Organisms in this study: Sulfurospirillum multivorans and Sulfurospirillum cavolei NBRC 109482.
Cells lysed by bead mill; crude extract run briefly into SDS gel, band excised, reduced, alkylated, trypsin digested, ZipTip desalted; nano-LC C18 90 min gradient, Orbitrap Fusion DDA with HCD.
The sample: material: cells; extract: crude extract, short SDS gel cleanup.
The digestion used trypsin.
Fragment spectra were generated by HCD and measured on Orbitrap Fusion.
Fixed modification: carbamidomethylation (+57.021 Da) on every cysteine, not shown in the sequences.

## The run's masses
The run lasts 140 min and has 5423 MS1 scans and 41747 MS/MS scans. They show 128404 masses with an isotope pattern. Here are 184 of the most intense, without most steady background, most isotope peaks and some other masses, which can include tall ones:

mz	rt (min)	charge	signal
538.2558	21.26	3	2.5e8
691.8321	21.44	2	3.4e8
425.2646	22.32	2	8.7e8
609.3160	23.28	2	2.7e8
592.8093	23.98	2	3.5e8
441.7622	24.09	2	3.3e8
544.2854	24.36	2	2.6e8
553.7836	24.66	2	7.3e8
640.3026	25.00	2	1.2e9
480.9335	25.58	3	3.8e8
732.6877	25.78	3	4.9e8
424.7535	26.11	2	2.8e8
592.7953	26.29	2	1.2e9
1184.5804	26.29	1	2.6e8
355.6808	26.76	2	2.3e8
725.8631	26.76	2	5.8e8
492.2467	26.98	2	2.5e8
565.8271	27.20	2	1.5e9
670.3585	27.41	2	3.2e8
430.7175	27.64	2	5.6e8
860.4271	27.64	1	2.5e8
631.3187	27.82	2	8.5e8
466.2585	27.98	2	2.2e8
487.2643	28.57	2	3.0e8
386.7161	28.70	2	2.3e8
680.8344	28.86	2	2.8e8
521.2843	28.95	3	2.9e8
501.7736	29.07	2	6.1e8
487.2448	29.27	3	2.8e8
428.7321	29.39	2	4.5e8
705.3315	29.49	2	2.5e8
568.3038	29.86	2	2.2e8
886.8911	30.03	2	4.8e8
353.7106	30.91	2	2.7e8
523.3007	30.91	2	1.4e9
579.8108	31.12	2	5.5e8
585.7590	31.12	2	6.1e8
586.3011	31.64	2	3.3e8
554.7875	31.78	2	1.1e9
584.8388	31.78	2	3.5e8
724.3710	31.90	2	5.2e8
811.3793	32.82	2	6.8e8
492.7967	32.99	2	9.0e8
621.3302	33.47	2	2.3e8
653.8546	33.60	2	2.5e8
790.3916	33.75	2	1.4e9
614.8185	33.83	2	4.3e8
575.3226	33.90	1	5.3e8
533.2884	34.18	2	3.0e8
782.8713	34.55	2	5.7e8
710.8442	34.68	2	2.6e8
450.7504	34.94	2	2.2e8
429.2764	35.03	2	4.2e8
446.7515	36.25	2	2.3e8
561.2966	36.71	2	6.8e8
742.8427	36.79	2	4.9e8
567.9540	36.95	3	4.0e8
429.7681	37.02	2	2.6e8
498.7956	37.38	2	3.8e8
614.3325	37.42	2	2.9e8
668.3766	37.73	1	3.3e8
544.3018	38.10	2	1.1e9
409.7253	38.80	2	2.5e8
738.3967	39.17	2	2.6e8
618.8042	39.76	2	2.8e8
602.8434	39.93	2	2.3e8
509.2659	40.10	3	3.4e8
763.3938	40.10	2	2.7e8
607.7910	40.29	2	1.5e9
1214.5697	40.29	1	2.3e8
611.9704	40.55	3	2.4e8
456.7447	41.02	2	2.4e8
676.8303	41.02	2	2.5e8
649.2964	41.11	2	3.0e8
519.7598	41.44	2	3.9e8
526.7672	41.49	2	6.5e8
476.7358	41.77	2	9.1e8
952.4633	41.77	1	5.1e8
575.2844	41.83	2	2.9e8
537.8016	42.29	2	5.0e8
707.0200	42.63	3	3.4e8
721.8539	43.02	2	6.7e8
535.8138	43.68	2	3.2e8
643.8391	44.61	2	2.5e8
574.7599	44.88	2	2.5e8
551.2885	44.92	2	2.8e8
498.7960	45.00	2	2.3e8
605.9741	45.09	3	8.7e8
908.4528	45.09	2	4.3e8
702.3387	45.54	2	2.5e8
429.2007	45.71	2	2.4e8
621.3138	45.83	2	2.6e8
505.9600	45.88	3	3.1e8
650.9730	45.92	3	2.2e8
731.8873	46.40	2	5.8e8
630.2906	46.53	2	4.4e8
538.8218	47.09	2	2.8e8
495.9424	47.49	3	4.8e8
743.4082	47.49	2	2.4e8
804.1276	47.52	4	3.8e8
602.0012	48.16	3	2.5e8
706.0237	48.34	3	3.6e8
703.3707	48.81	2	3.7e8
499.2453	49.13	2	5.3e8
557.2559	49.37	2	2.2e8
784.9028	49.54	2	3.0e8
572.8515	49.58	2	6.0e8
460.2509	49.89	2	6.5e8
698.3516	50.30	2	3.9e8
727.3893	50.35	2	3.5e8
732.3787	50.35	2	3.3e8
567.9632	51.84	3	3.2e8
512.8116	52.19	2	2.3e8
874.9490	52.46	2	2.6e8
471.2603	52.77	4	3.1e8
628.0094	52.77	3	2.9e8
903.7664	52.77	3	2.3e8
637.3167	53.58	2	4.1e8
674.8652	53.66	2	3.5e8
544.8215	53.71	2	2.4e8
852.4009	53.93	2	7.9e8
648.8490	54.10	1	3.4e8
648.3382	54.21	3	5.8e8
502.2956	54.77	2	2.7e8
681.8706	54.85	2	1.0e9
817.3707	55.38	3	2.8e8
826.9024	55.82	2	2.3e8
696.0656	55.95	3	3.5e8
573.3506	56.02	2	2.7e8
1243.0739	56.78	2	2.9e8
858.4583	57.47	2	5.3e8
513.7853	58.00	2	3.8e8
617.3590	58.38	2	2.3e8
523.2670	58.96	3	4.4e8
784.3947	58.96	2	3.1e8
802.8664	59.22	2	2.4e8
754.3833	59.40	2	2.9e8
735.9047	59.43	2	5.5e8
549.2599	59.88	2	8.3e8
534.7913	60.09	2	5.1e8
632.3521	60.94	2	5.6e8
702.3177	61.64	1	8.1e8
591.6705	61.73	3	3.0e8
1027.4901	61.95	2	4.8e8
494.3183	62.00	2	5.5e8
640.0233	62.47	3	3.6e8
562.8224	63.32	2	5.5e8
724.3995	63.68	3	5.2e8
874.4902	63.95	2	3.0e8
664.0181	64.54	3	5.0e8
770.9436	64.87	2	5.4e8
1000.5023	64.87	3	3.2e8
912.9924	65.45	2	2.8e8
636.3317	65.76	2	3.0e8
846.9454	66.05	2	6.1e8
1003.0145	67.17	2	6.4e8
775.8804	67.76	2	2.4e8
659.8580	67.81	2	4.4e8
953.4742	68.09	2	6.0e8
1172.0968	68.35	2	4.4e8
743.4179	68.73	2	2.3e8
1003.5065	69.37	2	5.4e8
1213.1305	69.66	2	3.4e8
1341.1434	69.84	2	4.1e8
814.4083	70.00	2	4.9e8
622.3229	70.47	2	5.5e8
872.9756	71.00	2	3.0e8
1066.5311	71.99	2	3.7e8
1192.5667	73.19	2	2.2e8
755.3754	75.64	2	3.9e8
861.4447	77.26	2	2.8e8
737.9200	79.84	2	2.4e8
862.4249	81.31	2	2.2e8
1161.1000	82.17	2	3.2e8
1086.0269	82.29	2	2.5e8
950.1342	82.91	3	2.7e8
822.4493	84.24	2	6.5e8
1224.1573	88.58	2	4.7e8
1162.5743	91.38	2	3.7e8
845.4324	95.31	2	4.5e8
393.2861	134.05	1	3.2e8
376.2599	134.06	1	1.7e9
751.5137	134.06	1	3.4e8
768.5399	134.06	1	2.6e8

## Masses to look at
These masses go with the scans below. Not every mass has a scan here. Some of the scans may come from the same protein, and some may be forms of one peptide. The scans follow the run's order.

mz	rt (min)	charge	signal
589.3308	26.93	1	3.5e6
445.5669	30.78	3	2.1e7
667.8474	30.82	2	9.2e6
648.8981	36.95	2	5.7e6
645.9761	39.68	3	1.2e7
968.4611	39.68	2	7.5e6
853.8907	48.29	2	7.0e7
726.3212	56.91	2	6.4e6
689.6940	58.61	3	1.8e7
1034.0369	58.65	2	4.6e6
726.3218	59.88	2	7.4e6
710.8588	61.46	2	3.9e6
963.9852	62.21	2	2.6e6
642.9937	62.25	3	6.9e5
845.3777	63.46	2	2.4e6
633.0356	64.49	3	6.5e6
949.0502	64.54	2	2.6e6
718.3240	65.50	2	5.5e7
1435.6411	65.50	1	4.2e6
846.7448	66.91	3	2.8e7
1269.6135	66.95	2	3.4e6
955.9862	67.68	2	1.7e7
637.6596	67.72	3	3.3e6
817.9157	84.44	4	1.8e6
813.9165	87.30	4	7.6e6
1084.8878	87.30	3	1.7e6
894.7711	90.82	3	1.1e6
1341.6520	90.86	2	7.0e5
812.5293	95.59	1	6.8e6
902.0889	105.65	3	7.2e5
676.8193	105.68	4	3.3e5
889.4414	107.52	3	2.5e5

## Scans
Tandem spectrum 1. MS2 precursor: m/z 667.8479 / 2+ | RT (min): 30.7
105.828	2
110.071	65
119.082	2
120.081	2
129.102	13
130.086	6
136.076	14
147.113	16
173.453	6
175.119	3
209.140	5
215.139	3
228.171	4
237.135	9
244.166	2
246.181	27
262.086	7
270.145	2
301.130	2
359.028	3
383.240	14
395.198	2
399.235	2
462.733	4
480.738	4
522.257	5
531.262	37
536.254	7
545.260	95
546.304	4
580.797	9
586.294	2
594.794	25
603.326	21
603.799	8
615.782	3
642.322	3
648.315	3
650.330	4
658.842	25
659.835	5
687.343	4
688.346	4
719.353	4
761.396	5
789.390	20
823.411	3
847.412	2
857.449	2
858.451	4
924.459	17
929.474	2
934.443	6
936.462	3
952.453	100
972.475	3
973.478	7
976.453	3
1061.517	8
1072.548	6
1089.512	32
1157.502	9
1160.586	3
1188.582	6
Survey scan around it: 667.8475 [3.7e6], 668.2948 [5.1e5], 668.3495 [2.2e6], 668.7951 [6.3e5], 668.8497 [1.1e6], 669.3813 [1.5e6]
Ranked matches:
1. ELRENFYHVK [very strong]
Fragment assignments:
ion	m/z
y1	147.113
y2	246.181
y3	383.240
y4	546.304
y7	936.462
y9^2+	603.326
b3	399.235
b5	642.322
b6	789.390
b6^2+	395.198
b7	952.453
b8	1089.512
b8^2+	545.260
b9	1188.582
b9^2+	594.794
y1-18	129.102
y1-17	130.086
y2-18	228.171
b7-18	934.443
b8-18^2+	536.254
a2	215.139
a6	761.396
a7	924.459
a8	1061.517
a9	1160.586
precursor-18^2+	658.842
HV-28 internal	209.140
HV internal	237.135
YH internal	301.130
Imm-H	110.071
Imm-F	120.081
Imm-Y	136.076

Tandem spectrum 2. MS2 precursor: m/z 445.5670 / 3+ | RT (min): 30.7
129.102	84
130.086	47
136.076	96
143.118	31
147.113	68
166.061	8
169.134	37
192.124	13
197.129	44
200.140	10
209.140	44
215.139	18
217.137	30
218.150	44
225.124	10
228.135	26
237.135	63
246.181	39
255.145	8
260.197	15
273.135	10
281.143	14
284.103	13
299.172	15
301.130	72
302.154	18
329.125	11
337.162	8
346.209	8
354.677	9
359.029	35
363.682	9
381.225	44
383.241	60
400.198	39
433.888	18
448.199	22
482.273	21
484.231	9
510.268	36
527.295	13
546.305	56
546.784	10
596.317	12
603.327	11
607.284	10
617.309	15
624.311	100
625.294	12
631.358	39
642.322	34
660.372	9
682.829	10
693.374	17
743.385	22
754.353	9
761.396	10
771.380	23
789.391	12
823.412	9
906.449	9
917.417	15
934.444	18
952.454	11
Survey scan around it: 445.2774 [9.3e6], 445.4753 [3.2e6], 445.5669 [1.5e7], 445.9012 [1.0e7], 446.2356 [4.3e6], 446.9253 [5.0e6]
The same neutral mass as scan 1, in a different charge state and at about the same time. Recurring here: that scan's b5, b6, b7, y1, y2, y3, y4 and y9^2+.
Ranked matches:
1. ELRENFYHVK [very strong]
Fragment assignments:
ion	m/z
y1	147.113
y2	246.181
y3	383.241
y3^2+	192.124
y4	546.305
y5	693.374
y8^2+	546.784
y9^2+	603.327
b5	642.322
b6	789.391
b7	952.454
y1-18	129.102
y1-17	130.086
b2-18	225.124
b3-18	381.225
b4-18	510.268
b5-18	624.311
b5-17	625.294
b6-18	771.380
b7-18	934.444
a2	215.139
a6	761.396
HV-28 internal	209.140
HV internal	237.135
YH-28 internal	273.135
YH internal	301.130
YHV internal	400.198
FYH internal	448.199
Imm-Y	136.076

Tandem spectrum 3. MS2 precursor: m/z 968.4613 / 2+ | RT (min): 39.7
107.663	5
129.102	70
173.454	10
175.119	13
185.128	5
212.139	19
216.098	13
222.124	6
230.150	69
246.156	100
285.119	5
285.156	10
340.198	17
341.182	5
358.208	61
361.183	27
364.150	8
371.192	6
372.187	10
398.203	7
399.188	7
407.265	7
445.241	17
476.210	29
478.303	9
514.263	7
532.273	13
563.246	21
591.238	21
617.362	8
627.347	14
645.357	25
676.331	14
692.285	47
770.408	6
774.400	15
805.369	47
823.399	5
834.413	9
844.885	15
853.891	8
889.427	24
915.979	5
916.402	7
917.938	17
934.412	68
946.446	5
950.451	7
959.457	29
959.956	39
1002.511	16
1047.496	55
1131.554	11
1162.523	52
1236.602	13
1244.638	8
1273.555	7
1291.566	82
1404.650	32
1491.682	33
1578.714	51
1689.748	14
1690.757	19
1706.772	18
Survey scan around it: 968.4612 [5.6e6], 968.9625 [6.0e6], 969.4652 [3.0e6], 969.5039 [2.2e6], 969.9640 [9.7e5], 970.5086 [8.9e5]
Ranked matches:
1. TKQSSIEDIELTDDDAR [very strong]
Fragment assignments:
ion	m/z
y1	175.119
y2	246.156
y3	361.183
y4	476.210
y5	591.238
y6	692.285
y7	805.369
y8	934.412
y9	1047.496
y10	1162.523
y11	1291.566
y12	1404.650
y13	1491.682
y14	1578.714
y15	1706.772
y15^2+	853.891
y16^2+	917.938
b2	230.150
b3	358.208
b4	445.241
b5	532.273
b6	645.357
b7	774.400
b8	889.427
b9	1002.511
b10	1131.554
b11	1244.638
b15	1690.757
y8-18	916.402
y11-18	1273.555
y15-17	1689.748
y15-18^2+	844.885
b2-18	212.139
b3-18	340.198
b3-17	341.182
b5-18	514.263
b6-18	627.347
a6	617.362
precursor-18^2+	959.457
precursor-17^2+	959.956
QS internal	216.098

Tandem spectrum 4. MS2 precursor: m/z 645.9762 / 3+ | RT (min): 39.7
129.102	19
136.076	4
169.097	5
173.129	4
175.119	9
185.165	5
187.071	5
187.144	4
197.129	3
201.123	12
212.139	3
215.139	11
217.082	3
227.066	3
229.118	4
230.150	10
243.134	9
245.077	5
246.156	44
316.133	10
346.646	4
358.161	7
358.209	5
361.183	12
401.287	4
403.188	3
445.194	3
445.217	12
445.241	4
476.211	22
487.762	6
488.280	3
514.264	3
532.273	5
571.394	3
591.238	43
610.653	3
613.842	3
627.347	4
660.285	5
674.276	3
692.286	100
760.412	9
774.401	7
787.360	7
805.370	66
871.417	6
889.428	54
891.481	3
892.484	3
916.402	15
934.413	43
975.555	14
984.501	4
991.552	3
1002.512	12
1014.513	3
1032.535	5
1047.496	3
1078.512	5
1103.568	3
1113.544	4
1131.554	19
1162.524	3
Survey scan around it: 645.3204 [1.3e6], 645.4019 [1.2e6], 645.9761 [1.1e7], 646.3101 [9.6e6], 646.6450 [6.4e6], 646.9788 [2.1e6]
Same neutral mass as scan 3, in a different charge state and at about the same time. Shared peaks include scan 3's y3, y4, y5, y6, y7, y8, y9 and y10.
Ranked matches:
1. TKQSSIEDIELTDDDAR [very strong]
Fragment assignments:
ion	m/z
y1	175.119
y2	246.156
y3	361.183
y4	476.211
y5	591.238
y6	692.286
y6^2+	346.646
y7	805.370
y7^2+	403.188
y8	934.413
y9	1047.496
y10	1162.524
b2	230.150
b3	358.209
b4	445.241
b5	532.273
b7	774.401
b8	889.428
b8^2+	445.217
b9	1002.512
b10	1131.554
y6-18	674.276
y7-18	787.360
y8-18	916.402
b2-18	212.139
b5-18	514.264
b6-18	627.347
b8-18	871.417
b9-18	984.501
b10-18	1113.544
SI-28 internal	173.129
DA internal	187.071
LT-28 internal	187.144
LT-18 internal	197.129
SI internal	201.123
LT internal	215.139
TD internal	217.082
ED-18 internal	227.066
DI internal	229.118
IE internal	243.134
ED internal	245.077
IED internal	358.161
SIED internal	445.194

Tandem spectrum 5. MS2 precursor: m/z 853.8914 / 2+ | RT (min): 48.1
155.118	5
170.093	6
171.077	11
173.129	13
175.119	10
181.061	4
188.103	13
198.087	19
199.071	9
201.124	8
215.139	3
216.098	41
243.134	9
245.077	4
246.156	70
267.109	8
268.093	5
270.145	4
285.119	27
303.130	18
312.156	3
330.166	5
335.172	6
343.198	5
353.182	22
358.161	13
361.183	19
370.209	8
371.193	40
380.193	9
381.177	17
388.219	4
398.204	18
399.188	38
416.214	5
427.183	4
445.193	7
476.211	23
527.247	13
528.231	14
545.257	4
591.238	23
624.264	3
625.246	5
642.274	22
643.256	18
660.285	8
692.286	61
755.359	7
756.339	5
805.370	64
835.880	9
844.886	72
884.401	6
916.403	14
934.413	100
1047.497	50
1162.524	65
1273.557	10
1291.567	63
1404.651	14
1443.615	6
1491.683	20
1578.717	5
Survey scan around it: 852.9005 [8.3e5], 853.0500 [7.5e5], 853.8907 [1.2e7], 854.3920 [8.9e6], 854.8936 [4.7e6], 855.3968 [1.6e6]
Compared with scan 4, this peptide measures about 229.14 Da lighter. Recurring here: that scan's y3, y4, y5, y6, y7, y8, y9 and y10. Moved by the same mass: scan 4's b4 to 216.098 (b2 here), b5 to 303.130 (b3 here), b7 to 545.257 (b5 here), b8 to 660.285 (b6 here).
Ranked matches:
1. QSSIEDIELTDDDAR [very strong]
Fragment assignments:
ion	m/z
y1	175.119
y2	246.156
y3	361.183
y4	476.211
y5	591.238
y6	692.286
y7	805.370
y8	934.413
y9	1047.497
y10	1162.524
y11	1291.567
y12	1404.651
y13	1491.683
y14	1578.717
b2	216.098
b3	303.130
b4	416.214
b5	545.257
b6	660.285
y8-18	916.403
y11-18	1273.557
b2-18	198.087
b2-17	199.071
b3-18	285.119
b4-18	398.204
b4-17	399.188
b5-18	527.247
b5-17	528.231
b6-18	642.274
b6-17	643.256
b7-18	755.359
b7-17	756.339
b8-18	884.401
b13-18	1443.615
a2	188.103
a4	388.219
precursor-18^2+	844.886
SI-28 internal	173.129
SI internal	201.124
LT internal	215.139
IE internal	243.134
ED internal	245.077
SIE-18 internal	312.156
SIE internal	330.166
IED internal	358.161
SIED internal	445.193

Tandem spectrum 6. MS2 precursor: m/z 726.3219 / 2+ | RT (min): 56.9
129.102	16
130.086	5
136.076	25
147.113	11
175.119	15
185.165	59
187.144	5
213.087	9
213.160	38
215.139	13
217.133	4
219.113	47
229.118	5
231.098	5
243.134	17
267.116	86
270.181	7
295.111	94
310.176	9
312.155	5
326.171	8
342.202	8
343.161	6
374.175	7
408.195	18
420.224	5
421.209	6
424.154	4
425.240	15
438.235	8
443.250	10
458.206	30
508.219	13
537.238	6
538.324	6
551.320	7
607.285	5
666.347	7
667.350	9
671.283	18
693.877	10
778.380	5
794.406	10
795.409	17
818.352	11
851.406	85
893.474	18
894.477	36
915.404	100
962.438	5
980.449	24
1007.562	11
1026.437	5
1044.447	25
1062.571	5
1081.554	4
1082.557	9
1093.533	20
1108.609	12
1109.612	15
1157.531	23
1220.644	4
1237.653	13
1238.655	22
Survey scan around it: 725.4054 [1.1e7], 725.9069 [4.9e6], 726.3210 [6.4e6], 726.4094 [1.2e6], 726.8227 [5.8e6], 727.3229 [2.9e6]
Ranked matches:
1. YMIEPFYAM[Oxidation]DR [very strong]
Fragment assignments:
ion	m/z
y1	175.119
y4	508.219
y5	671.283
y6	818.352
y7	915.404
y7^2+	458.206
y8	1044.447
y9	1157.531
b2	295.111
b3	408.195
b4	537.238
y5-64	607.285
y7-64	851.406
y8-64	980.449
y8-18	1026.437
y9-64	1093.533
a2	267.116
IE-28 internal	215.139
IE internal	243.134
MIE internal	374.175
Imm-Y	136.076
Another precursor seems to contribute: LVETIVQDIQYK/2 at m/z 724.90, with y1 147.113, b2 213.160, y2 310.176, b3 342.202, y3 438.235, b4 443.250, y4 551.320, y5 666.347, y6 794.406, y7 893.474

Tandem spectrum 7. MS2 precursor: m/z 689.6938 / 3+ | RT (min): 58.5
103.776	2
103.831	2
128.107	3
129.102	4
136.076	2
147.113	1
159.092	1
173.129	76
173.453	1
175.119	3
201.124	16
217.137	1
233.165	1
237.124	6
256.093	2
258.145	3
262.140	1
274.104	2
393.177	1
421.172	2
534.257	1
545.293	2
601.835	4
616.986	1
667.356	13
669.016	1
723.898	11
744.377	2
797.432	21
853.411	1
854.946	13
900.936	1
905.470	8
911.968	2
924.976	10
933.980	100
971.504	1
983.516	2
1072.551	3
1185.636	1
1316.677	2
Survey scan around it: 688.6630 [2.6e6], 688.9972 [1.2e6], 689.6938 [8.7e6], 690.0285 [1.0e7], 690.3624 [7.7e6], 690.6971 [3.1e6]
Ranked matches:
1. TVGTDFIMITNISQTNRR [very strong]
Fragment assignments:
ion	m/z
y1	175.119
y9^2+	545.293
y10^2+	601.835
y11^2+	667.356
y12^2+	723.898
y13^2+	797.432
y14^2+	854.946
y15^2+	905.470
y16^2+	933.980
y17^2+	983.516
b2	201.124
b3	258.145
y6-17	744.377
y8-17	971.504
y9-17	1072.551
y10-17	1185.636
y11-17	1316.677
y16-18^2+	924.976
a2	173.129
GTD-18 internal	256.093
GTD internal	274.104
GTDF internal	421.172

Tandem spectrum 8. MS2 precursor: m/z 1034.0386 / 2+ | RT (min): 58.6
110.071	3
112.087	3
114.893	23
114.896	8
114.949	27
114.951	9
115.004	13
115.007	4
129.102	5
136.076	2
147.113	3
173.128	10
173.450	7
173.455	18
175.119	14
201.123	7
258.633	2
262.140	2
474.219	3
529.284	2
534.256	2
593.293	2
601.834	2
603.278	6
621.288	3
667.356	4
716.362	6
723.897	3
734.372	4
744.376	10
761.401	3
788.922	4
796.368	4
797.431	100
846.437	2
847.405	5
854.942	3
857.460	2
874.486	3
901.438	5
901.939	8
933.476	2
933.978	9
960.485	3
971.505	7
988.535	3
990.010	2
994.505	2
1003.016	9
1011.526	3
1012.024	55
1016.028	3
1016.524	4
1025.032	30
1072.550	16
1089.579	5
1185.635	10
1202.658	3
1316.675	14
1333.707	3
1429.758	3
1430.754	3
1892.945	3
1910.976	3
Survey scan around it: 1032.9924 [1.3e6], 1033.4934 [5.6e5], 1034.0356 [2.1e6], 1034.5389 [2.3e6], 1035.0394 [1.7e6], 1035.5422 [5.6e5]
Same neutral mass as scan 7, in a different charge state and at about the same time. Shared peaks include that scan's b2, y1, y10^2+, y11^2+, y12^2+, y13^2+, y14^2+ and y16^2+.
Ranked matches:
1. TVGTDFIMITNISQTNRR [very strong]
Fragment assignments:
ion	m/z
y1	175.119
y6	761.401
y7	874.486
y8	988.535
y9	1089.579
y10	1202.658
y10^2+	601.834
y11	1333.707
y11^2+	667.356
y12^2+	723.897
y13^2+	797.431
y14^2+	854.942
y16^2+	933.978
b2	201.123
b5	474.219
b6	621.288
b7	734.372
b17	1892.945
y4-17	529.284
y6-17	744.376
y7-17	857.460
y8-17	971.505
y9-17	1072.550
y10-17	1185.635
y11-17	1316.675
y12-17	1429.758
y13-17^2+	788.922
y14-17^2+	846.437
b6-18	603.278
b7-18	716.362
b8-18	847.405
b9-18	960.485
a2	173.128
a6	593.293
precursor-18^2+	1025.032
Imm-R-17	112.087
y12-17 iso1	1430.754

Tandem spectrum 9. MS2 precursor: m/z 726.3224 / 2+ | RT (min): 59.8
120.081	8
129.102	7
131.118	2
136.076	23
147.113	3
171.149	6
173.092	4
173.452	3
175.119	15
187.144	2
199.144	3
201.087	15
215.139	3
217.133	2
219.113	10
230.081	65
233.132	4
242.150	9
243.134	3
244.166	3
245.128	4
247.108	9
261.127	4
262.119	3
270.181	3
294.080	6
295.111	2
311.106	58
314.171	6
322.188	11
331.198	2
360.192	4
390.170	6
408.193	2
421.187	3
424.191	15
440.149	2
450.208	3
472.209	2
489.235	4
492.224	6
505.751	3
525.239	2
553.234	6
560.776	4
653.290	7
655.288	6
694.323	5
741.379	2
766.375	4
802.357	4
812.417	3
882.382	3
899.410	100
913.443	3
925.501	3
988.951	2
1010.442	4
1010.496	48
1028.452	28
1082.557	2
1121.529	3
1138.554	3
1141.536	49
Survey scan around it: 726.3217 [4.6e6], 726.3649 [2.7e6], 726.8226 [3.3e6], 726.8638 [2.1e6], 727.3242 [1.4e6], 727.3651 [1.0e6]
Ranked matches:
1. YM[Oxidation]IEPFYAMDR [very strong]
Fragment assignments:
ion	m/z
y1	175.119
y3	421.187
y4	492.224
y5	655.288
y6	802.357
y7	899.410
y7^2+	450.208
y8	1028.452
y9	1141.536
b2	311.106
b3	424.191
b4	553.234
y7-17	882.382
y8-18	1010.442
b2-64	247.108
b3-64	360.192
b4-64	489.235
a4	525.239
precursor-64^2+	694.323
IE-28 internal	215.139
PF-28 internal	217.133
M[Oxidation]I-28 internal	233.132
IE internal	243.134
PF internal	245.128
M[Oxidation]I internal	261.127
M[Oxidation]IE internal	390.170
PFY internal	408.193
Imm-F	120.081
Imm-Y	136.076

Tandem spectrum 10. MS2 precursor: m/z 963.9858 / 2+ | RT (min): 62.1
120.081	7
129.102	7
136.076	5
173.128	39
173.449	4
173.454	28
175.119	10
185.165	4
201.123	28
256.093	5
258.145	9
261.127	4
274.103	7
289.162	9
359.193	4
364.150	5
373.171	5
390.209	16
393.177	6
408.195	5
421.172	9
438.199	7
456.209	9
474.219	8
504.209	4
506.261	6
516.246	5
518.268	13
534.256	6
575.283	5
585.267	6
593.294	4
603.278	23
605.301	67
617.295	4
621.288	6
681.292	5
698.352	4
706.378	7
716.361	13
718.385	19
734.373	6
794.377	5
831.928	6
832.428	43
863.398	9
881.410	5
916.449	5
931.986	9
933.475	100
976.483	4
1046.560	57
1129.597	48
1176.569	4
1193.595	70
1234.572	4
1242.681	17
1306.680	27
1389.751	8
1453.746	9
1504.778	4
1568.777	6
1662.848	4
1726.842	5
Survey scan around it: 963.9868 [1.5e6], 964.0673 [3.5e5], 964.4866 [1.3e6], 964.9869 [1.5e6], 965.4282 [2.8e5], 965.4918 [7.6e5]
Against scan 7, the neutral mass is about 140.10 Da lighter. The peaks in common include that scan's b2, b3 and y1.
Ranked matches:
1. TVGTDFIM[Oxidation]ITNISQTNR [very strong]
Fragment assignments:
ion	m/z
y1	175.119
y2	289.162
y3	390.209
y4	518.268
y5	605.301
y6	718.385
y7	832.428
y8	933.475
y9	1046.560
y10	1193.595
y11	1306.680
y12	1453.746
y13	1568.777
y15	1726.842
b2	201.123
b3	258.145
b4	359.193
b5	474.219
b6	621.288
b7	734.373
b8	881.410
y8-17	916.449
y10-64	1129.597
y10-17	1176.569
y11-64	1242.681
y12-64	1389.751
y13-64	1504.778
y15-64	1662.848
b5-18	456.209
b6-18	603.278
b7-18	716.361
b8-18	863.398
b9-18	976.483
a2	173.128
a6	593.294
a7	706.378
precursor-64^2+	931.986
GTD-18 internal	256.093
IM[Oxidation] internal	261.127
GTD internal	274.103
TDF internal	364.150
VGTD internal	373.171
FIM[Oxidation] internal	408.195
GTDF internal	421.172
Imm-F	120.081

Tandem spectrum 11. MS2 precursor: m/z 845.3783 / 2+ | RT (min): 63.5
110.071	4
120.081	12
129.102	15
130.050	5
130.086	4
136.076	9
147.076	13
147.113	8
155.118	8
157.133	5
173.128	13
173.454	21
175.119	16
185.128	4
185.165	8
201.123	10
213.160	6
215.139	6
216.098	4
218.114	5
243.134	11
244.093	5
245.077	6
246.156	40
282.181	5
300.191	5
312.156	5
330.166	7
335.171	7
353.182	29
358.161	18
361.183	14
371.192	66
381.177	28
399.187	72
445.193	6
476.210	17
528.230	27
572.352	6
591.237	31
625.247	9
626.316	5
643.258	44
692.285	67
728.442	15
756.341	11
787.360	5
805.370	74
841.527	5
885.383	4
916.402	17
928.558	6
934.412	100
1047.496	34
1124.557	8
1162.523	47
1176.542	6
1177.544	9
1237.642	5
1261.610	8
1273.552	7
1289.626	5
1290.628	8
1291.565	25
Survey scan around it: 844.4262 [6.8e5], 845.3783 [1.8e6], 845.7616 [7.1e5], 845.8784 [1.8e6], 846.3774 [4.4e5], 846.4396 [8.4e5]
Compared with scan 5, the neutral mass is about 17.03 Da lighter. Shared peaks include that scan's y4, y5, y6, y7, y8, y9, y10 and y11. Shifted by that mass: that scan's b4 to 399.187, b5 to 528.230, b6 to 643.258.
Ranked matches:
1. [Gln->pyro-Glu]-QSSIEDIELTDDDAR [very strong]
Fragment assignments:
ion	m/z
y1	175.119
y2	246.156
y3	361.183
y4	476.210
y5	591.237
y6	692.285
y7	805.370
y8	934.412
y9	1047.496
y10	1162.523
y11	1291.565
b4	399.187
b5	528.230
b6	643.258
b7	756.341
b8	885.383
y7-18	787.360
y8-18	916.402
y11-18	1273.552
b4-18	381.177
b6-18	625.247
a4	371.192
SI-28 internal	173.128
SI internal	201.123
LT internal	215.139
IE internal	243.134
ED internal	245.077
SIE-18 internal	312.156
SIE internal	330.166
IED internal	358.161
SIED internal	445.193

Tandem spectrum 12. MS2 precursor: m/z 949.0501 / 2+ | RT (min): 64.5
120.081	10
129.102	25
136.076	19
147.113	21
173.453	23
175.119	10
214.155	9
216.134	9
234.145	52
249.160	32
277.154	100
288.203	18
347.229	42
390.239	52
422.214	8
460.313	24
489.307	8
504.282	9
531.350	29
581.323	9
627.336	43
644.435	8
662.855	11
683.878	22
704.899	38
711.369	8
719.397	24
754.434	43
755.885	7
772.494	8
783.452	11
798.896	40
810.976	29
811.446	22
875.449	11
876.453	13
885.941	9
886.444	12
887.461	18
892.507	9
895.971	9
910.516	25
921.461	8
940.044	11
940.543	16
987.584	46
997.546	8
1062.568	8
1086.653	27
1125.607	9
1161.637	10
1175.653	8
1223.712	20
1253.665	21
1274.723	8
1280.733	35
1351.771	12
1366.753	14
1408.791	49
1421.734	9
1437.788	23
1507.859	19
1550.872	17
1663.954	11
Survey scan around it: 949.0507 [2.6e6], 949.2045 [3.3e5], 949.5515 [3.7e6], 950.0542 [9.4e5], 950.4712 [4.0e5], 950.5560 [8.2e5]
Ranked matches:
1. LYIVGAGHVSQQIALLSK [very strong]
Fragment assignments:
ion	m/z
y1	147.113
y2	234.145
y3	347.229
y4	460.313
y5	531.350
y6	644.435
y7	772.494
y9	987.584
y10	1086.653
y11	1223.712
y12	1280.733
y13	1351.771
y14	1408.791
y14^2+	704.899
y15	1507.859
y15^2+	754.434
y16^2+	810.976
y17^2+	892.507
b2	277.154
b3	390.239
b4	489.307
b8	811.446
b9	910.516
b10	997.546
b11	1125.607
b12	1253.665
b12^2+	627.336
b13	1366.753
b13^2+	683.878
b14	1437.788
b14^2+	719.397
b15	1550.872
b16	1663.954
y1-18	129.102
y2-18	216.134
a2	249.160
a8	783.452
precursor-18^2+	940.044
precursor-17^2+	940.543
Imm-Y	136.076

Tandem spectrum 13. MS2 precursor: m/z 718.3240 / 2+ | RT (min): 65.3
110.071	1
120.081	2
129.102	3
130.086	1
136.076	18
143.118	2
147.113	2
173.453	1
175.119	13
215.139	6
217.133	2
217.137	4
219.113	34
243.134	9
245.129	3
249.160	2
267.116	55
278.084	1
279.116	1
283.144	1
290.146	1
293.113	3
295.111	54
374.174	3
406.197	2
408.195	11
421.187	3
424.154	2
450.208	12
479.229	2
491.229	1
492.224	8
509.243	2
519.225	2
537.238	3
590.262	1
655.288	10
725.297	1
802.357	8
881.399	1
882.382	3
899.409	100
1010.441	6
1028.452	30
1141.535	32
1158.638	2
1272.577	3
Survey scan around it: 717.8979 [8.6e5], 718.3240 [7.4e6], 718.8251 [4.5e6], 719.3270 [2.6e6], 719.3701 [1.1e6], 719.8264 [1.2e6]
Relative to scan 6, the neutral mass is about 16.00 Da lighter. Recurring here: that scan's b2, b3, b4 and y1. Shifted by that mass, divided by the ion's charge: that scan's y4 to 492.224, y5 to 655.288, y6 to 802.357, y7 to 899.409, y7^2+ to 450.208.
Ranked matches:
1. YMIEPFYAMDR [very strong]
Fragment assignments:
ion	m/z
y1	175.119
y2	290.146
y3	421.187
y4	492.224
y5	655.288
y6	802.357
y7	899.409
y7^2+	450.208
y8	1028.452
y9	1141.535
y10	1272.577
b2	295.111
b3	408.195
b4	537.238
y7-18	881.399
y7-17	882.382
y8-18	1010.441
b4-18	519.225
a2	267.116
a4	509.243
IE-28 internal	215.139
PF-28 internal	217.133
IE internal	243.134
PF internal	245.129
MIE internal	374.174
PFYA internal	479.229
PFYAMD internal	725.297
Imm-F	120.081
Imm-Y	136.076

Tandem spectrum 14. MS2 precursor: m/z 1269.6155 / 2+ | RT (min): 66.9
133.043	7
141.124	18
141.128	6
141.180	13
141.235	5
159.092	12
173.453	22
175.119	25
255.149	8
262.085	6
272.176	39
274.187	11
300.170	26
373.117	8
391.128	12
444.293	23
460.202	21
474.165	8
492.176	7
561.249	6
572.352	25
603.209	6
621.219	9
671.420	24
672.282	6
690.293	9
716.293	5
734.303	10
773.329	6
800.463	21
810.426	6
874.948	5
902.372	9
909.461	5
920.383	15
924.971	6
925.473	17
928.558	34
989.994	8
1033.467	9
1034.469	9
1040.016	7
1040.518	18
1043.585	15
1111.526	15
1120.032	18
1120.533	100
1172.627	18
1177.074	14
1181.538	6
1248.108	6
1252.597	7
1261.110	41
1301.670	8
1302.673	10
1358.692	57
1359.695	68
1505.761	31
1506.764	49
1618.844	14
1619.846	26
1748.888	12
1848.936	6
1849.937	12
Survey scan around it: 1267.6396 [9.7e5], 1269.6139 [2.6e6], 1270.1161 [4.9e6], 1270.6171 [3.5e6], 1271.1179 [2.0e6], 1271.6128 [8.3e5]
Ranked matches:
1. WICTETELFGEEDKEVQGIVR [very strong]
Fragment assignments:
ion	m/z
y1	175.119
y2	274.187
y4	444.293
y5	572.352
y6	671.420
y7	800.463
y8	928.558
y9	1043.585
y10	1172.627
y11	1301.670
y12	1358.692
y13	1505.761
y14	1618.844
y16	1848.936
y16^2+	924.971
y18^2+	1040.016
y19^2+	1120.032
b2	300.170
b3	460.202
b4	561.249
b5	690.293
b7	920.383
b8	1033.467
y19-17^2+	1111.526
b5-18	672.282
b6-18	773.329
b7-18	902.372
a2	272.176
precursor-17^2+	1261.110
CT internal	262.085
CTE-18 internal	373.117
CTE internal	391.128
CTET internal	492.176
Imm-C(cam)	133.043
Imm-W	159.092
b8 iso1	1034.469
y18^2+ iso1	1040.518
y11 iso1	1302.673
y12 iso1	1359.695
y13 iso1	1506.764
y14 iso1	1619.846
y16 iso1	1849.937

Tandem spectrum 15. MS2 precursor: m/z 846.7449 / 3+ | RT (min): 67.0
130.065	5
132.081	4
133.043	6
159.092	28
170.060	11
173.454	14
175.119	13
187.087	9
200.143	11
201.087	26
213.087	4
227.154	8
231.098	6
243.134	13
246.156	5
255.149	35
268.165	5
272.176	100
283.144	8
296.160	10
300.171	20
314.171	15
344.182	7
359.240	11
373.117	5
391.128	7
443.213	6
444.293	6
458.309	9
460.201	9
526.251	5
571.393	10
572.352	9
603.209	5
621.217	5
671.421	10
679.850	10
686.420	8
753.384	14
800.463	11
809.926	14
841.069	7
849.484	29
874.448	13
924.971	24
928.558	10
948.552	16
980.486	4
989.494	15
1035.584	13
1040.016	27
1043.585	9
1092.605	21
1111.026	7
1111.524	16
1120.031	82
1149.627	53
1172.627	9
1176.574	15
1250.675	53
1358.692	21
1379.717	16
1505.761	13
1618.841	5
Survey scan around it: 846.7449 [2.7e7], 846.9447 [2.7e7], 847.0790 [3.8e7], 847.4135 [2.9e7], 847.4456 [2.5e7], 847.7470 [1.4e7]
The same neutral mass as scan 14, at another charge and at about the same time. The peaks in common include scan 14's y9, y10, y12, y13, y14, y16^2+, y18^2+ and y19^2+.
Ranked matches:
1. WICTETELFGEEDKEVQGIVR [very strong]
Fragment assignments:
ion	m/z
y1	175.119
y4	444.293
y5	572.352
y6	671.421
y7	800.463
y8	928.558
y9	1043.585
y10	1172.627
y12	1358.692
y12^2+	679.850
y13	1505.761
y13^2+	753.384
y14	1618.841
y14^2+	809.926
y15^2+	874.448
y16^2+	924.971
y17^2+	989.494
y18^2+	1040.016
y19^2+	1120.031
y20^2+	1176.574
b2	300.171
b3	460.201
y17-18^2+	980.486
y19-18^2+	1111.026
y19-17^2+	1111.524
a2	272.176
precursor-17^3+	841.069
TE-18 internal	213.087
TE internal	231.098
EL internal	243.134
TEL internal	344.182
CTE-18 internal	373.117
CTE internal	391.128
Imm-C(cam)	133.043
Imm-W	159.092
Another precursor seems to contribute: EALETGGSVYDIVLAR/2 at m/z 846.94, with b2 201.087, y2 246.156, b3 314.171, y3 359.240, b4 443.213, y4 458.309, y5 571.393, y6 686.420, y7 849.484, y8 948.552, y9 1035.584, y10 1092.605, y11 1149.627, y12 1250.675, y13 1379.717

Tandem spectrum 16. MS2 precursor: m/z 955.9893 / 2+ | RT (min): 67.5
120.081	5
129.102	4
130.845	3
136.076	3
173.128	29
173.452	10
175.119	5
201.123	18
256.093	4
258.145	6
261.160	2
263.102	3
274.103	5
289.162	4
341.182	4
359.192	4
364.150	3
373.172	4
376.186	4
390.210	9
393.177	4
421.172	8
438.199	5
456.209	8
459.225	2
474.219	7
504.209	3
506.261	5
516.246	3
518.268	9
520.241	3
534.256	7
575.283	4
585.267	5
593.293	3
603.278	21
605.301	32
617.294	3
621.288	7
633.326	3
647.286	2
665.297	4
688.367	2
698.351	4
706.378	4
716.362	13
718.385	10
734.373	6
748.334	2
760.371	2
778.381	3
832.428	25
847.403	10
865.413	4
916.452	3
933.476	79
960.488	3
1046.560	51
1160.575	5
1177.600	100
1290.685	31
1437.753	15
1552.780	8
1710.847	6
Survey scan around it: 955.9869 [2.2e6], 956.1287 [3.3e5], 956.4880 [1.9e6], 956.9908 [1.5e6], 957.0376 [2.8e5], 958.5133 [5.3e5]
Relative to scan 10, the neutral mass is about 15.99 Da lighter. The peaks in common include that scan's y2, y3, y4, y5, y6, y7, y8 and y9. Shifted by that mass: that scan's b8 to 865.413, y10 to 1177.600, y11 to 1290.685, y12 to 1437.753, y13 to 1552.780.
Ranked matches:
1. TVGTDFIMITNISQTNR [very strong]
Fragment assignments:
ion	m/z
y1	175.119
y2	289.162
y3	390.210
y4	518.268
y5	605.301
y6	718.385
y7	832.428
y8	933.476
y9	1046.560
y10	1177.600
y11	1290.685
y12	1437.753
y13	1552.780
y15	1710.847
b2	201.123
b3	258.145
b4	359.192
b5	474.219
b6	621.288
b7	734.373
b8	865.413
y8-17	916.452
y10-17	1160.575
b4-18	341.182
b5-18	456.209
b6-18	603.278
b7-18	716.362
b8-18	847.403
b9-18	960.488
a2	173.128
a6	593.293
a7	706.378
GTD-18 internal	256.093
FI internal	261.160
DF internal	263.102
GTD internal	274.103
TDF internal	364.150
VGTD internal	373.172
DFI internal	376.186
GTDF internal	421.172
Imm-F	120.081

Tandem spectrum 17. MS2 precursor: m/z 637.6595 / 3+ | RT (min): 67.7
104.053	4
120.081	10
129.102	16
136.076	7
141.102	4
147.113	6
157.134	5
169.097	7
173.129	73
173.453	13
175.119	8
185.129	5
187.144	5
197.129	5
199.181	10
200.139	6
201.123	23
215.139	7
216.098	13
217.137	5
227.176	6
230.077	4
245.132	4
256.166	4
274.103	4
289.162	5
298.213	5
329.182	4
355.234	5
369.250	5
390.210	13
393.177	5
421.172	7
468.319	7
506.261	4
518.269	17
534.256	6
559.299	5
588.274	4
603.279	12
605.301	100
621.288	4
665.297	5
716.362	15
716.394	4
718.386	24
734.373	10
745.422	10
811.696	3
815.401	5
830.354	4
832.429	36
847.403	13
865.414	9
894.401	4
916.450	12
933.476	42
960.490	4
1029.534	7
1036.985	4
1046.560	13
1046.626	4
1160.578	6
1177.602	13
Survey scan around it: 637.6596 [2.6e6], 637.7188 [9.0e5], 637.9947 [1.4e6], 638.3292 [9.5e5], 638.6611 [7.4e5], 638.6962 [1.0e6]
Same neutral mass as scan 16, in a different charge state and at about the same time. Shared peaks include that scan's y3, y4, y5, y6, y7, y8, y9 and y10.
Ranked matches:
1. TVGTDFIMITNISQTNR [very strong]
Fragment assignments:
ion	m/z
y1	175.119
y2	289.162
y3	390.210
y4	518.269
y5	605.301
y6	718.386
y7	832.429
y8	933.476
y9	1046.560
y10	1177.602
b2	201.123
b6	621.288
b7	734.373
b8	865.414
y5-17	588.274
y7-17	815.401
y8-17	916.450
y9-17	1029.534
y10-17	1160.578
b6-18	603.279
b7-18	716.362
b8-18	847.403
b9-18	960.490
a2	173.129
IT-28 internal	187.144
IT-18 internal	197.129
IT internal	215.139
TN internal	216.098
IM-28 internal	217.137
IM internal	245.132
GTD internal	274.103
ITN internal	329.182
GTDF internal	421.172
Imm-M	104.053
Imm-F	120.081

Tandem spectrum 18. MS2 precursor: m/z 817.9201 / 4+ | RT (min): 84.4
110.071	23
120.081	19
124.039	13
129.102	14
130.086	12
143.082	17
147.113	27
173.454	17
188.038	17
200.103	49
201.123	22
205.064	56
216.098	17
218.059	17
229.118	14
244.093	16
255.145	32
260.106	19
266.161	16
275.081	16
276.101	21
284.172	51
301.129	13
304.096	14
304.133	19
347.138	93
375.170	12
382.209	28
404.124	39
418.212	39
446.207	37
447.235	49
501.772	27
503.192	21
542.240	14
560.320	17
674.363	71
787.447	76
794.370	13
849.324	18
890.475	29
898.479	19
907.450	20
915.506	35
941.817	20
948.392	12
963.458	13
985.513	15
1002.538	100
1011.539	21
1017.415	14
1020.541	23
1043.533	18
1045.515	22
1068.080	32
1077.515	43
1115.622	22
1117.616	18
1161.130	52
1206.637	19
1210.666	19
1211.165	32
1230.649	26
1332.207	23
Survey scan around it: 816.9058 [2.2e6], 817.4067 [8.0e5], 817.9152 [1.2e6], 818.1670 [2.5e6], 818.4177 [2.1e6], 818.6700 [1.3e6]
Ranked matches:
1. AAGM[Oxidation]VCGGEVSVLLEHIDALDISQLNIYHK [strong]
Fragment assignments:
ion	m/z
y1	147.113
y2	284.172
y3	447.235
y4	560.320
y5	674.363
y6	787.447
y7	915.506
y8	1002.538
y8^2+	501.772
y9	1115.622
y10	1230.649
y15^2+	890.475
y17^2+	1011.539
y18^2+	1068.080
y19^2+	1117.616
y20^2+	1161.130
y21^2+	1210.666
y24^2+	1332.207
y25^3+	941.817
b2	143.082
b3	200.103
b4	347.138
b5	446.207
b9	849.324
b10	948.392
b19^2+	963.458
b21^2+	1077.515
y1-18	129.102
y1-17	130.086
y2-18	266.161
y7-17	898.479
y8-17	985.513
b5-64	382.209
b6-64	542.240
b11-18	1017.415
a5	418.212
IS internal	201.123
GM[Oxidation] internal	205.064
SQ internal	216.098
CG internal	218.059
EV internal	229.118
GGE internal	244.093
VC internal	260.106
CGG internal	275.081
AGM[Oxidation] internal	276.101
YH internal	301.129
GM[Oxidation]V internal	304.133
AGM[Oxidation]V internal	375.170
CGGE internal	404.124
Imm-H	110.071
y21^2+ iso1	1211.165

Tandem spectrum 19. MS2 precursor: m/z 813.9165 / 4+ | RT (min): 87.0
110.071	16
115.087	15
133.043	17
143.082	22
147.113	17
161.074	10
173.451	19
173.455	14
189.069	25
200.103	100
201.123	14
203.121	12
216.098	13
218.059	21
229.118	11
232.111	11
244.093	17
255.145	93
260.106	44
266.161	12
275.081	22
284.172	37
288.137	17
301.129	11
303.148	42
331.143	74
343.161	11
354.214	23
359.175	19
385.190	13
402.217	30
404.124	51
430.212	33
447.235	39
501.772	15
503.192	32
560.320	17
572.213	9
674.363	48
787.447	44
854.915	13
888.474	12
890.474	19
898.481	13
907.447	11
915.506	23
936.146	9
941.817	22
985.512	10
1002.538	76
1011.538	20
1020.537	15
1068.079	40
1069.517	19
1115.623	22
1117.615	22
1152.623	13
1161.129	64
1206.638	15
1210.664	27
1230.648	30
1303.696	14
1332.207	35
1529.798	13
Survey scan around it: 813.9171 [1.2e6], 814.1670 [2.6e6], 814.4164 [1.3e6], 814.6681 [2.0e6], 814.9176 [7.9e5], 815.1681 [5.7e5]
Against scan 18, this peptide measures about 16.01 Da lighter. Recurring here: that scan's y15^2+, y17^2+, y18^2+, y19^2+, y20^2+, y21^2+, y24^2+ and y25^3+. Moved by the same mass, divided by the ion's charge: scan 18's b21^2+ to 1069.517.
Ranked matches:
1. AAGMVCGGEVSVLLEHIDALDISQLNIYHK [very strong]
Fragment assignments:
ion	m/z
y1	147.113
y2	284.172
y3	447.235
y4	560.320
y5	674.363
y6	787.447
y7	915.506
y8	1002.538
y8^2+	501.772
y9	1115.623
y10	1230.648
y13	1529.798
y15^2+	890.474
y17^2+	1011.538
y18^2+	1068.079
y19^2+	1117.615
y20^2+	1161.129
y21^2+	1210.664
y23^2+	1303.696
y24^2+	1332.207
y24^3+	888.474
y25^3+	941.817
b2	143.082
b3	200.103
b4	331.143
b5	430.212
b21^2+	1069.517
y2-18	266.161
y7-17	898.481
y8-17	985.512
y20-17^2+	1152.623
a2	115.087
a4	303.148
a5	402.217
GM-28 internal	161.074
GM internal	189.069
IS internal	201.123
SQ internal	216.098
CG internal	218.059
EV internal	229.118
VC-28 internal	232.111
GGE internal	244.093
VC internal	260.106
CGG internal	275.081
GMV internal	288.137
YH internal	301.129
GGEV internal	343.161
AGMV internal	359.175
CGGE internal	404.124
Imm-H	110.071
Imm-C(cam)	133.043

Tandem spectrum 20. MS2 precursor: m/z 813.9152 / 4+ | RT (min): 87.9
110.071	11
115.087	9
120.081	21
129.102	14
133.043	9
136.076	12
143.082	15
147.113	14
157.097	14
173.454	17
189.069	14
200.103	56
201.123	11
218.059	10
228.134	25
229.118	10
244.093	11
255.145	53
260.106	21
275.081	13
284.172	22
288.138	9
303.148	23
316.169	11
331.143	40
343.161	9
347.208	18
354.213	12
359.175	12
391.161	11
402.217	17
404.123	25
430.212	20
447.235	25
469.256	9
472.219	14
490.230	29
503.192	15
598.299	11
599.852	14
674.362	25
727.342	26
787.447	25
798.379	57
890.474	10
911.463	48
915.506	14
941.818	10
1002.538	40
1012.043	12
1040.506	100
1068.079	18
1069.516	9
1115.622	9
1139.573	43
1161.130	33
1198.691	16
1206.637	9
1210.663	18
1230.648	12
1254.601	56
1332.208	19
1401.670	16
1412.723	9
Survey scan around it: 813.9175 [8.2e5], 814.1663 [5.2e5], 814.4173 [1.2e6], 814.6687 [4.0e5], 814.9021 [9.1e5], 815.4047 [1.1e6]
Same precursor as scan 19. Recurring here: scan 19's y9, y10, y15^2+, y18^2+, y20^2+, y21^2+, y24^2+ and y25^3+.
Ranked matches:
1. AAGMVCGGEVSVLLEHIDALDISQLNIYHK [very strong]
Fragment assignments:
ion	m/z
y1	147.113
y2	284.172
y3	447.235
y5	674.362
y6	787.447
y7	915.506
y8	1002.538
y9	1115.622
y10	1230.648
y15^2+	890.474
y18^2+	1068.079
y20^2+	1161.130
y21^2+	1210.663
y24^2+	1332.208
y25^3+	941.818
b2	143.082
b3	200.103
b4	331.143
b5	430.212
b21^2+	1069.516
y1-18	129.102
a2	115.087
a4	303.148
a5	402.217
GGE internal	244.093
AGM internal	260.106
CGG internal	275.081
GMV internal	288.138
GGEV internal	343.161
AGMV internal	359.175
CGGE internal	404.123
Imm-H	110.071
Imm-C(cam)	133.043
Imm-Y	136.076
Another precursor seems to contribute: VGAFDVELAEEFFR/2 at m/z 814.90, with b2 157.097, b3 228.134, y3 469.256, b5 490.230, y4 598.299, y5 727.342, y6 798.379, y7 911.463, y8 1040.506, y9 1139.573, y10 1254.601, y11 1401.670

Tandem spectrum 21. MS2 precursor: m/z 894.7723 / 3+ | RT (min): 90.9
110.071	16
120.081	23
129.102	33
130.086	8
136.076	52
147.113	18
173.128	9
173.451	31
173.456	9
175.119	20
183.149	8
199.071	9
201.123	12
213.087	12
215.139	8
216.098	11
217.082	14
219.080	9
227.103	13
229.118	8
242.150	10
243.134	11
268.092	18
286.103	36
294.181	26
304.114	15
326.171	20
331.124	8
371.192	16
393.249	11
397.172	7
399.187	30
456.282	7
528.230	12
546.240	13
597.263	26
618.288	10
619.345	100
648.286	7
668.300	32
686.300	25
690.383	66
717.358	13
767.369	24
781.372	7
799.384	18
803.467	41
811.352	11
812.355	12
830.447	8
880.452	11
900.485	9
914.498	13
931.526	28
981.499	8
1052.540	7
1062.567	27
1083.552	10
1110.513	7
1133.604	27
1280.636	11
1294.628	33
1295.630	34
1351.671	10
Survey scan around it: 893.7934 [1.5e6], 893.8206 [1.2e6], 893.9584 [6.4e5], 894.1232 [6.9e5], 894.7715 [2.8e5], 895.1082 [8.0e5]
Ranked matches:
1. DTSIEGTIGGGTLEAM[Oxidation]AMQLAPEVFK [very strong]
Fragment assignments:
ion	m/z
y1	147.113
y2	294.181
y3	393.249
y5	619.345
y6	690.383
y7	803.467
y8	931.526
y9	1062.567
y10	1133.604
y11	1280.636
y12	1351.671
b2	217.082
b3	304.114
b5	546.240
y1-18	129.102
y1-17	130.086
y8-17	914.498
b2-18	199.071
b3-18	286.103
b4-18	399.187
b5-18	528.230
b7-18	686.300
b8-18	799.384
SI-28 internal	173.128
SI internal	201.123
TI internal	215.139
GGT internal	216.098
AM[Oxidation] internal	219.080
PE internal	227.103
EV internal	229.118
QL internal	242.150
IE internal	243.134
PEV internal	326.171
Imm-F	120.081

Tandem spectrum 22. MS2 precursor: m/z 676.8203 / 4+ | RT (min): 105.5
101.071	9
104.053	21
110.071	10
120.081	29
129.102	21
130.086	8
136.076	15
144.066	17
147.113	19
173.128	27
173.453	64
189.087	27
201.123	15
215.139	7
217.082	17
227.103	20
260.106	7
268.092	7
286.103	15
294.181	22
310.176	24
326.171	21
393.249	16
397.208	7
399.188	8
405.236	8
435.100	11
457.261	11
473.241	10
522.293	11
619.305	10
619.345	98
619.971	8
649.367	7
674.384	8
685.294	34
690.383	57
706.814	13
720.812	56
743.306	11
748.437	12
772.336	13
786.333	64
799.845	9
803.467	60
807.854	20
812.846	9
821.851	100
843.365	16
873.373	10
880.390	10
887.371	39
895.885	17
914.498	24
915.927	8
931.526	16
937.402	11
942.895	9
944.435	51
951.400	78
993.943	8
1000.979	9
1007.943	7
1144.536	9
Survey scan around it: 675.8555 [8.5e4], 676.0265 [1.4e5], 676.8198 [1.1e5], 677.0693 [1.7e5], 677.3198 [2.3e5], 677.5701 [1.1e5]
Relative to scan 21, this peptide measures about 21.96 Da heavier. The peaks in common include that scan's b2, y1, y2, y3, y5, y6, y7 and y8.
Ranked matches:
1. DTSIEGTIGGGTLEAMAMQLAPEVFK + a calcium ion in place of two protons (+37.947 Da) (site open) [strong]
Fragment assignments:
ion	m/z
y1	147.113
y2	294.181
y3	393.249
y4	522.293
y5	619.345
y5^2+	310.176
y6	690.383
y7	803.467
y8	931.526
y17^2+	915.927
y18^2+	944.435
y19^2+	1000.979
y22^2+	1144.536
b2	217.082
y1-18	129.102
y1-17	130.086
y8-17	914.498
y8-18^2+	457.261
b3-18	286.103
b4-18	399.188
a2	189.087
PEV internal	326.171
APEV internal	397.208
PEVF internal	473.241
Imm-Q	101.071
Imm-M	104.053
Imm-F	120.081

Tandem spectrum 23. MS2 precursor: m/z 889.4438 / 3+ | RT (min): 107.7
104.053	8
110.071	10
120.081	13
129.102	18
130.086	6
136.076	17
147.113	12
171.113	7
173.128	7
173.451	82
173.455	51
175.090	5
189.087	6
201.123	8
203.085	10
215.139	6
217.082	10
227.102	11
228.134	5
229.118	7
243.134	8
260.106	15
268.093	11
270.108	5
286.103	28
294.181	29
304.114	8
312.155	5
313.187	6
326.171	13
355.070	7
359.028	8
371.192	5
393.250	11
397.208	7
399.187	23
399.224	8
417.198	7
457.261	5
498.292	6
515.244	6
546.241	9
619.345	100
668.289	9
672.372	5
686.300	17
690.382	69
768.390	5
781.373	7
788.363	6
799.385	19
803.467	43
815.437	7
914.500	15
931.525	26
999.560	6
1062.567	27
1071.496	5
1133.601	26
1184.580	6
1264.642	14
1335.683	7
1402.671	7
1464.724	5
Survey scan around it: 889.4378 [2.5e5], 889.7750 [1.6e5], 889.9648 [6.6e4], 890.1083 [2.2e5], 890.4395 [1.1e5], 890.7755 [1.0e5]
Compared with scan 21, this peptide measures about 15.99 Da lighter. Shared peaks include scan 21's y2, y3, y5, y6, y7, y8, y9 and y10. Shifted by that mass: scan 21's y11 to 1264.642, y12 to 1335.683.
Ranked matches:
1. DTSIEGTIGGGTLEAMAMQLAPEVFK [very strong]
Fragment assignments:
ion	m/z
y1	147.113
y2	294.181
y3	393.250
y5	619.345
y6	690.382
y7	803.467
y8	931.525
y9	1062.567
y10	1133.601
y11	1264.642
y12	1335.683
y13	1464.724
b2	217.082
b3	304.114
b4	417.198
b5	546.241
b15	1402.671
y1-18	129.102
y1-17	130.086
y6-18	672.372
y8-17	914.500
y8-18^2+	457.261
b3-18	286.103
b4-18	399.187
b7-18	686.300
b8-18	799.385
b12-18	1071.496
b13-18	1184.580
a2	189.087
IG internal	171.113
SI-28 internal	173.128
AM-28 internal	175.090
SI internal	201.123
AM internal	203.085
TI internal	215.139
PE internal	227.102
IGG internal	228.134
EV internal	229.118
IE internal	243.134
MQ internal	260.106
QLA internal	313.187
PEV internal	326.171
APEV internal	397.208
Imm-M	104.053
Imm-F	120.081

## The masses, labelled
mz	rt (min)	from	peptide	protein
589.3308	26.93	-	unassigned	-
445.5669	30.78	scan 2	ELRENFYHVK	Xanthine dehydrogenase accessory protein (A0AA86AMZ2)
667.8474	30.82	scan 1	ELRENFYHVK	Xanthine dehydrogenase accessory protein (A0AA86AMZ2)
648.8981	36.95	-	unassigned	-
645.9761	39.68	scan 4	TKQSSIEDIELTDDDAR	Xanthine dehydrogenase accessory protein (A0AA86AMZ2)
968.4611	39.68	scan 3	TKQSSIEDIELTDDDAR	Xanthine dehydrogenase accessory protein (A0AA86AMZ2)
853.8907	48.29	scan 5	QSSIEDIELTDDDAR	Xanthine dehydrogenase accessory protein (A0AA86AMZ2)
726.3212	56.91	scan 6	YMIEPFYAM[Oxidation]DR	Xanthine dehydrogenase accessory protein (A0AA86AMZ2)
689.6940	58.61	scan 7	TVGTDFIMITNISQTNRR	Xanthine dehydrogenase accessory protein (A0AA86AMZ2)
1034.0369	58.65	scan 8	TVGTDFIMITNISQTNRR	Xanthine dehydrogenase accessory protein (A0AA86AMZ2)
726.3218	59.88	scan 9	YM[Oxidation]IEPFYAMDR	Xanthine dehydrogenase accessory protein (A0AA86AMZ2)
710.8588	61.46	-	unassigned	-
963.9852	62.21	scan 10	TVGTDFIM[Oxidation]ITNISQTNR	Xanthine dehydrogenase accessory protein (A0AA86AMZ2)
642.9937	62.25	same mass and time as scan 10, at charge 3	TVGTDFIM[Oxidation]ITNISQTNR	Xanthine dehydrogenase accessory protein (A0AA86AMZ2)
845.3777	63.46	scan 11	[Gln->pyro-Glu]-QSSIEDIELTDDDAR	Xanthine dehydrogenase accessory protein (A0AA86AMZ2)
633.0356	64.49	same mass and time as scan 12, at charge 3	LYIVGAGHVSQQIALLSK	Xanthine dehydrogenase accessory protein (A0AA86AMZ2)
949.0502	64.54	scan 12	LYIVGAGHVSQQIALLSK	Xanthine dehydrogenase accessory protein (A0AA86AMZ2)
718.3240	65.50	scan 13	YMIEPFYAMDR	Xanthine dehydrogenase accessory protein (A0AA86AMZ2)
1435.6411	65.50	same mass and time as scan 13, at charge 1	YMIEPFYAMDR	Xanthine dehydrogenase accessory protein (A0AA86AMZ2)
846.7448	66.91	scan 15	WICTETELFGEEDKEVQGIVR	Xanthine dehydrogenase accessory protein (A0AA86AMZ2)
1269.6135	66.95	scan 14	WICTETELFGEEDKEVQGIVR	Xanthine dehydrogenase accessory protein (A0AA86AMZ2)
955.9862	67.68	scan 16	TVGTDFIMITNISQTNR	Xanthine dehydrogenase accessory protein (A0AA86AMZ2)
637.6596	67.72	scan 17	TVGTDFIMITNISQTNR	Xanthine dehydrogenase accessory protein (A0AA86AMZ2)
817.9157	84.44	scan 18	AAGM[Oxidation]VCGGEVSVLLEHIDALDISQLNIYHK	Xanthine dehydrogenase accessory protein (A0AA86AMZ2)
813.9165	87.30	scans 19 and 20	AAGMVCGGEVSVLLEHIDALDISQLNIYHK	Xanthine dehydrogenase accessory protein (A0AA86AMZ2)
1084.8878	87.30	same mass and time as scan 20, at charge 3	AAGMVCGGEVSVLLEHIDALDISQLNIYHK	Xanthine dehydrogenase accessory protein (A0AA86AMZ2)
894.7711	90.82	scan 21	DTSIEGTIGGGTLEAM[Oxidation]AMQLAPEVFK	Xanthine dehydrogenase accessory protein (A0AA86AMZ2)
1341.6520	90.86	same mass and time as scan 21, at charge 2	DTSIEGTIGGGTLEAM[Oxidation]AMQLAPEVFK	Xanthine dehydrogenase accessory protein (A0AA86AMZ2)
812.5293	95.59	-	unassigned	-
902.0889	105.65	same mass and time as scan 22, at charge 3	DTSIEGTIGGGTLEAMAMQLAPEVFK with a calcium ion in place of two protons (+37.947 Da) (unlocalised)	Xanthine dehydrogenase accessory protein (A0AA86AMZ2)
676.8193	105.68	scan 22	DTSIEGTIGGGTLEAMAMQLAPEVFK with a calcium ion in place of two protons (+37.947 Da) (unlocalised)	Xanthine dehydrogenase accessory protein (A0AA86AMZ2)
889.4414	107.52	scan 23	DTSIEGTIGGGTLEAMAMQLAPEVFK	Xanthine dehydrogenase accessory protein (A0AA86AMZ2)

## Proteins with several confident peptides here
- Scans 1, 2, 3, 4, 5, 6, 7, 8, 9, 10, 11, 12, 13, 14, 15, 16, 17, 18, 19, 20, 21, 22 and 23: 10 peptides of Xanthine dehydrogenase accessory protein (SMUL_2094, A0AA86AMZ2). These scans cover residues 43-115, 121-138, 145-175 and 185-213 of its 344 residues.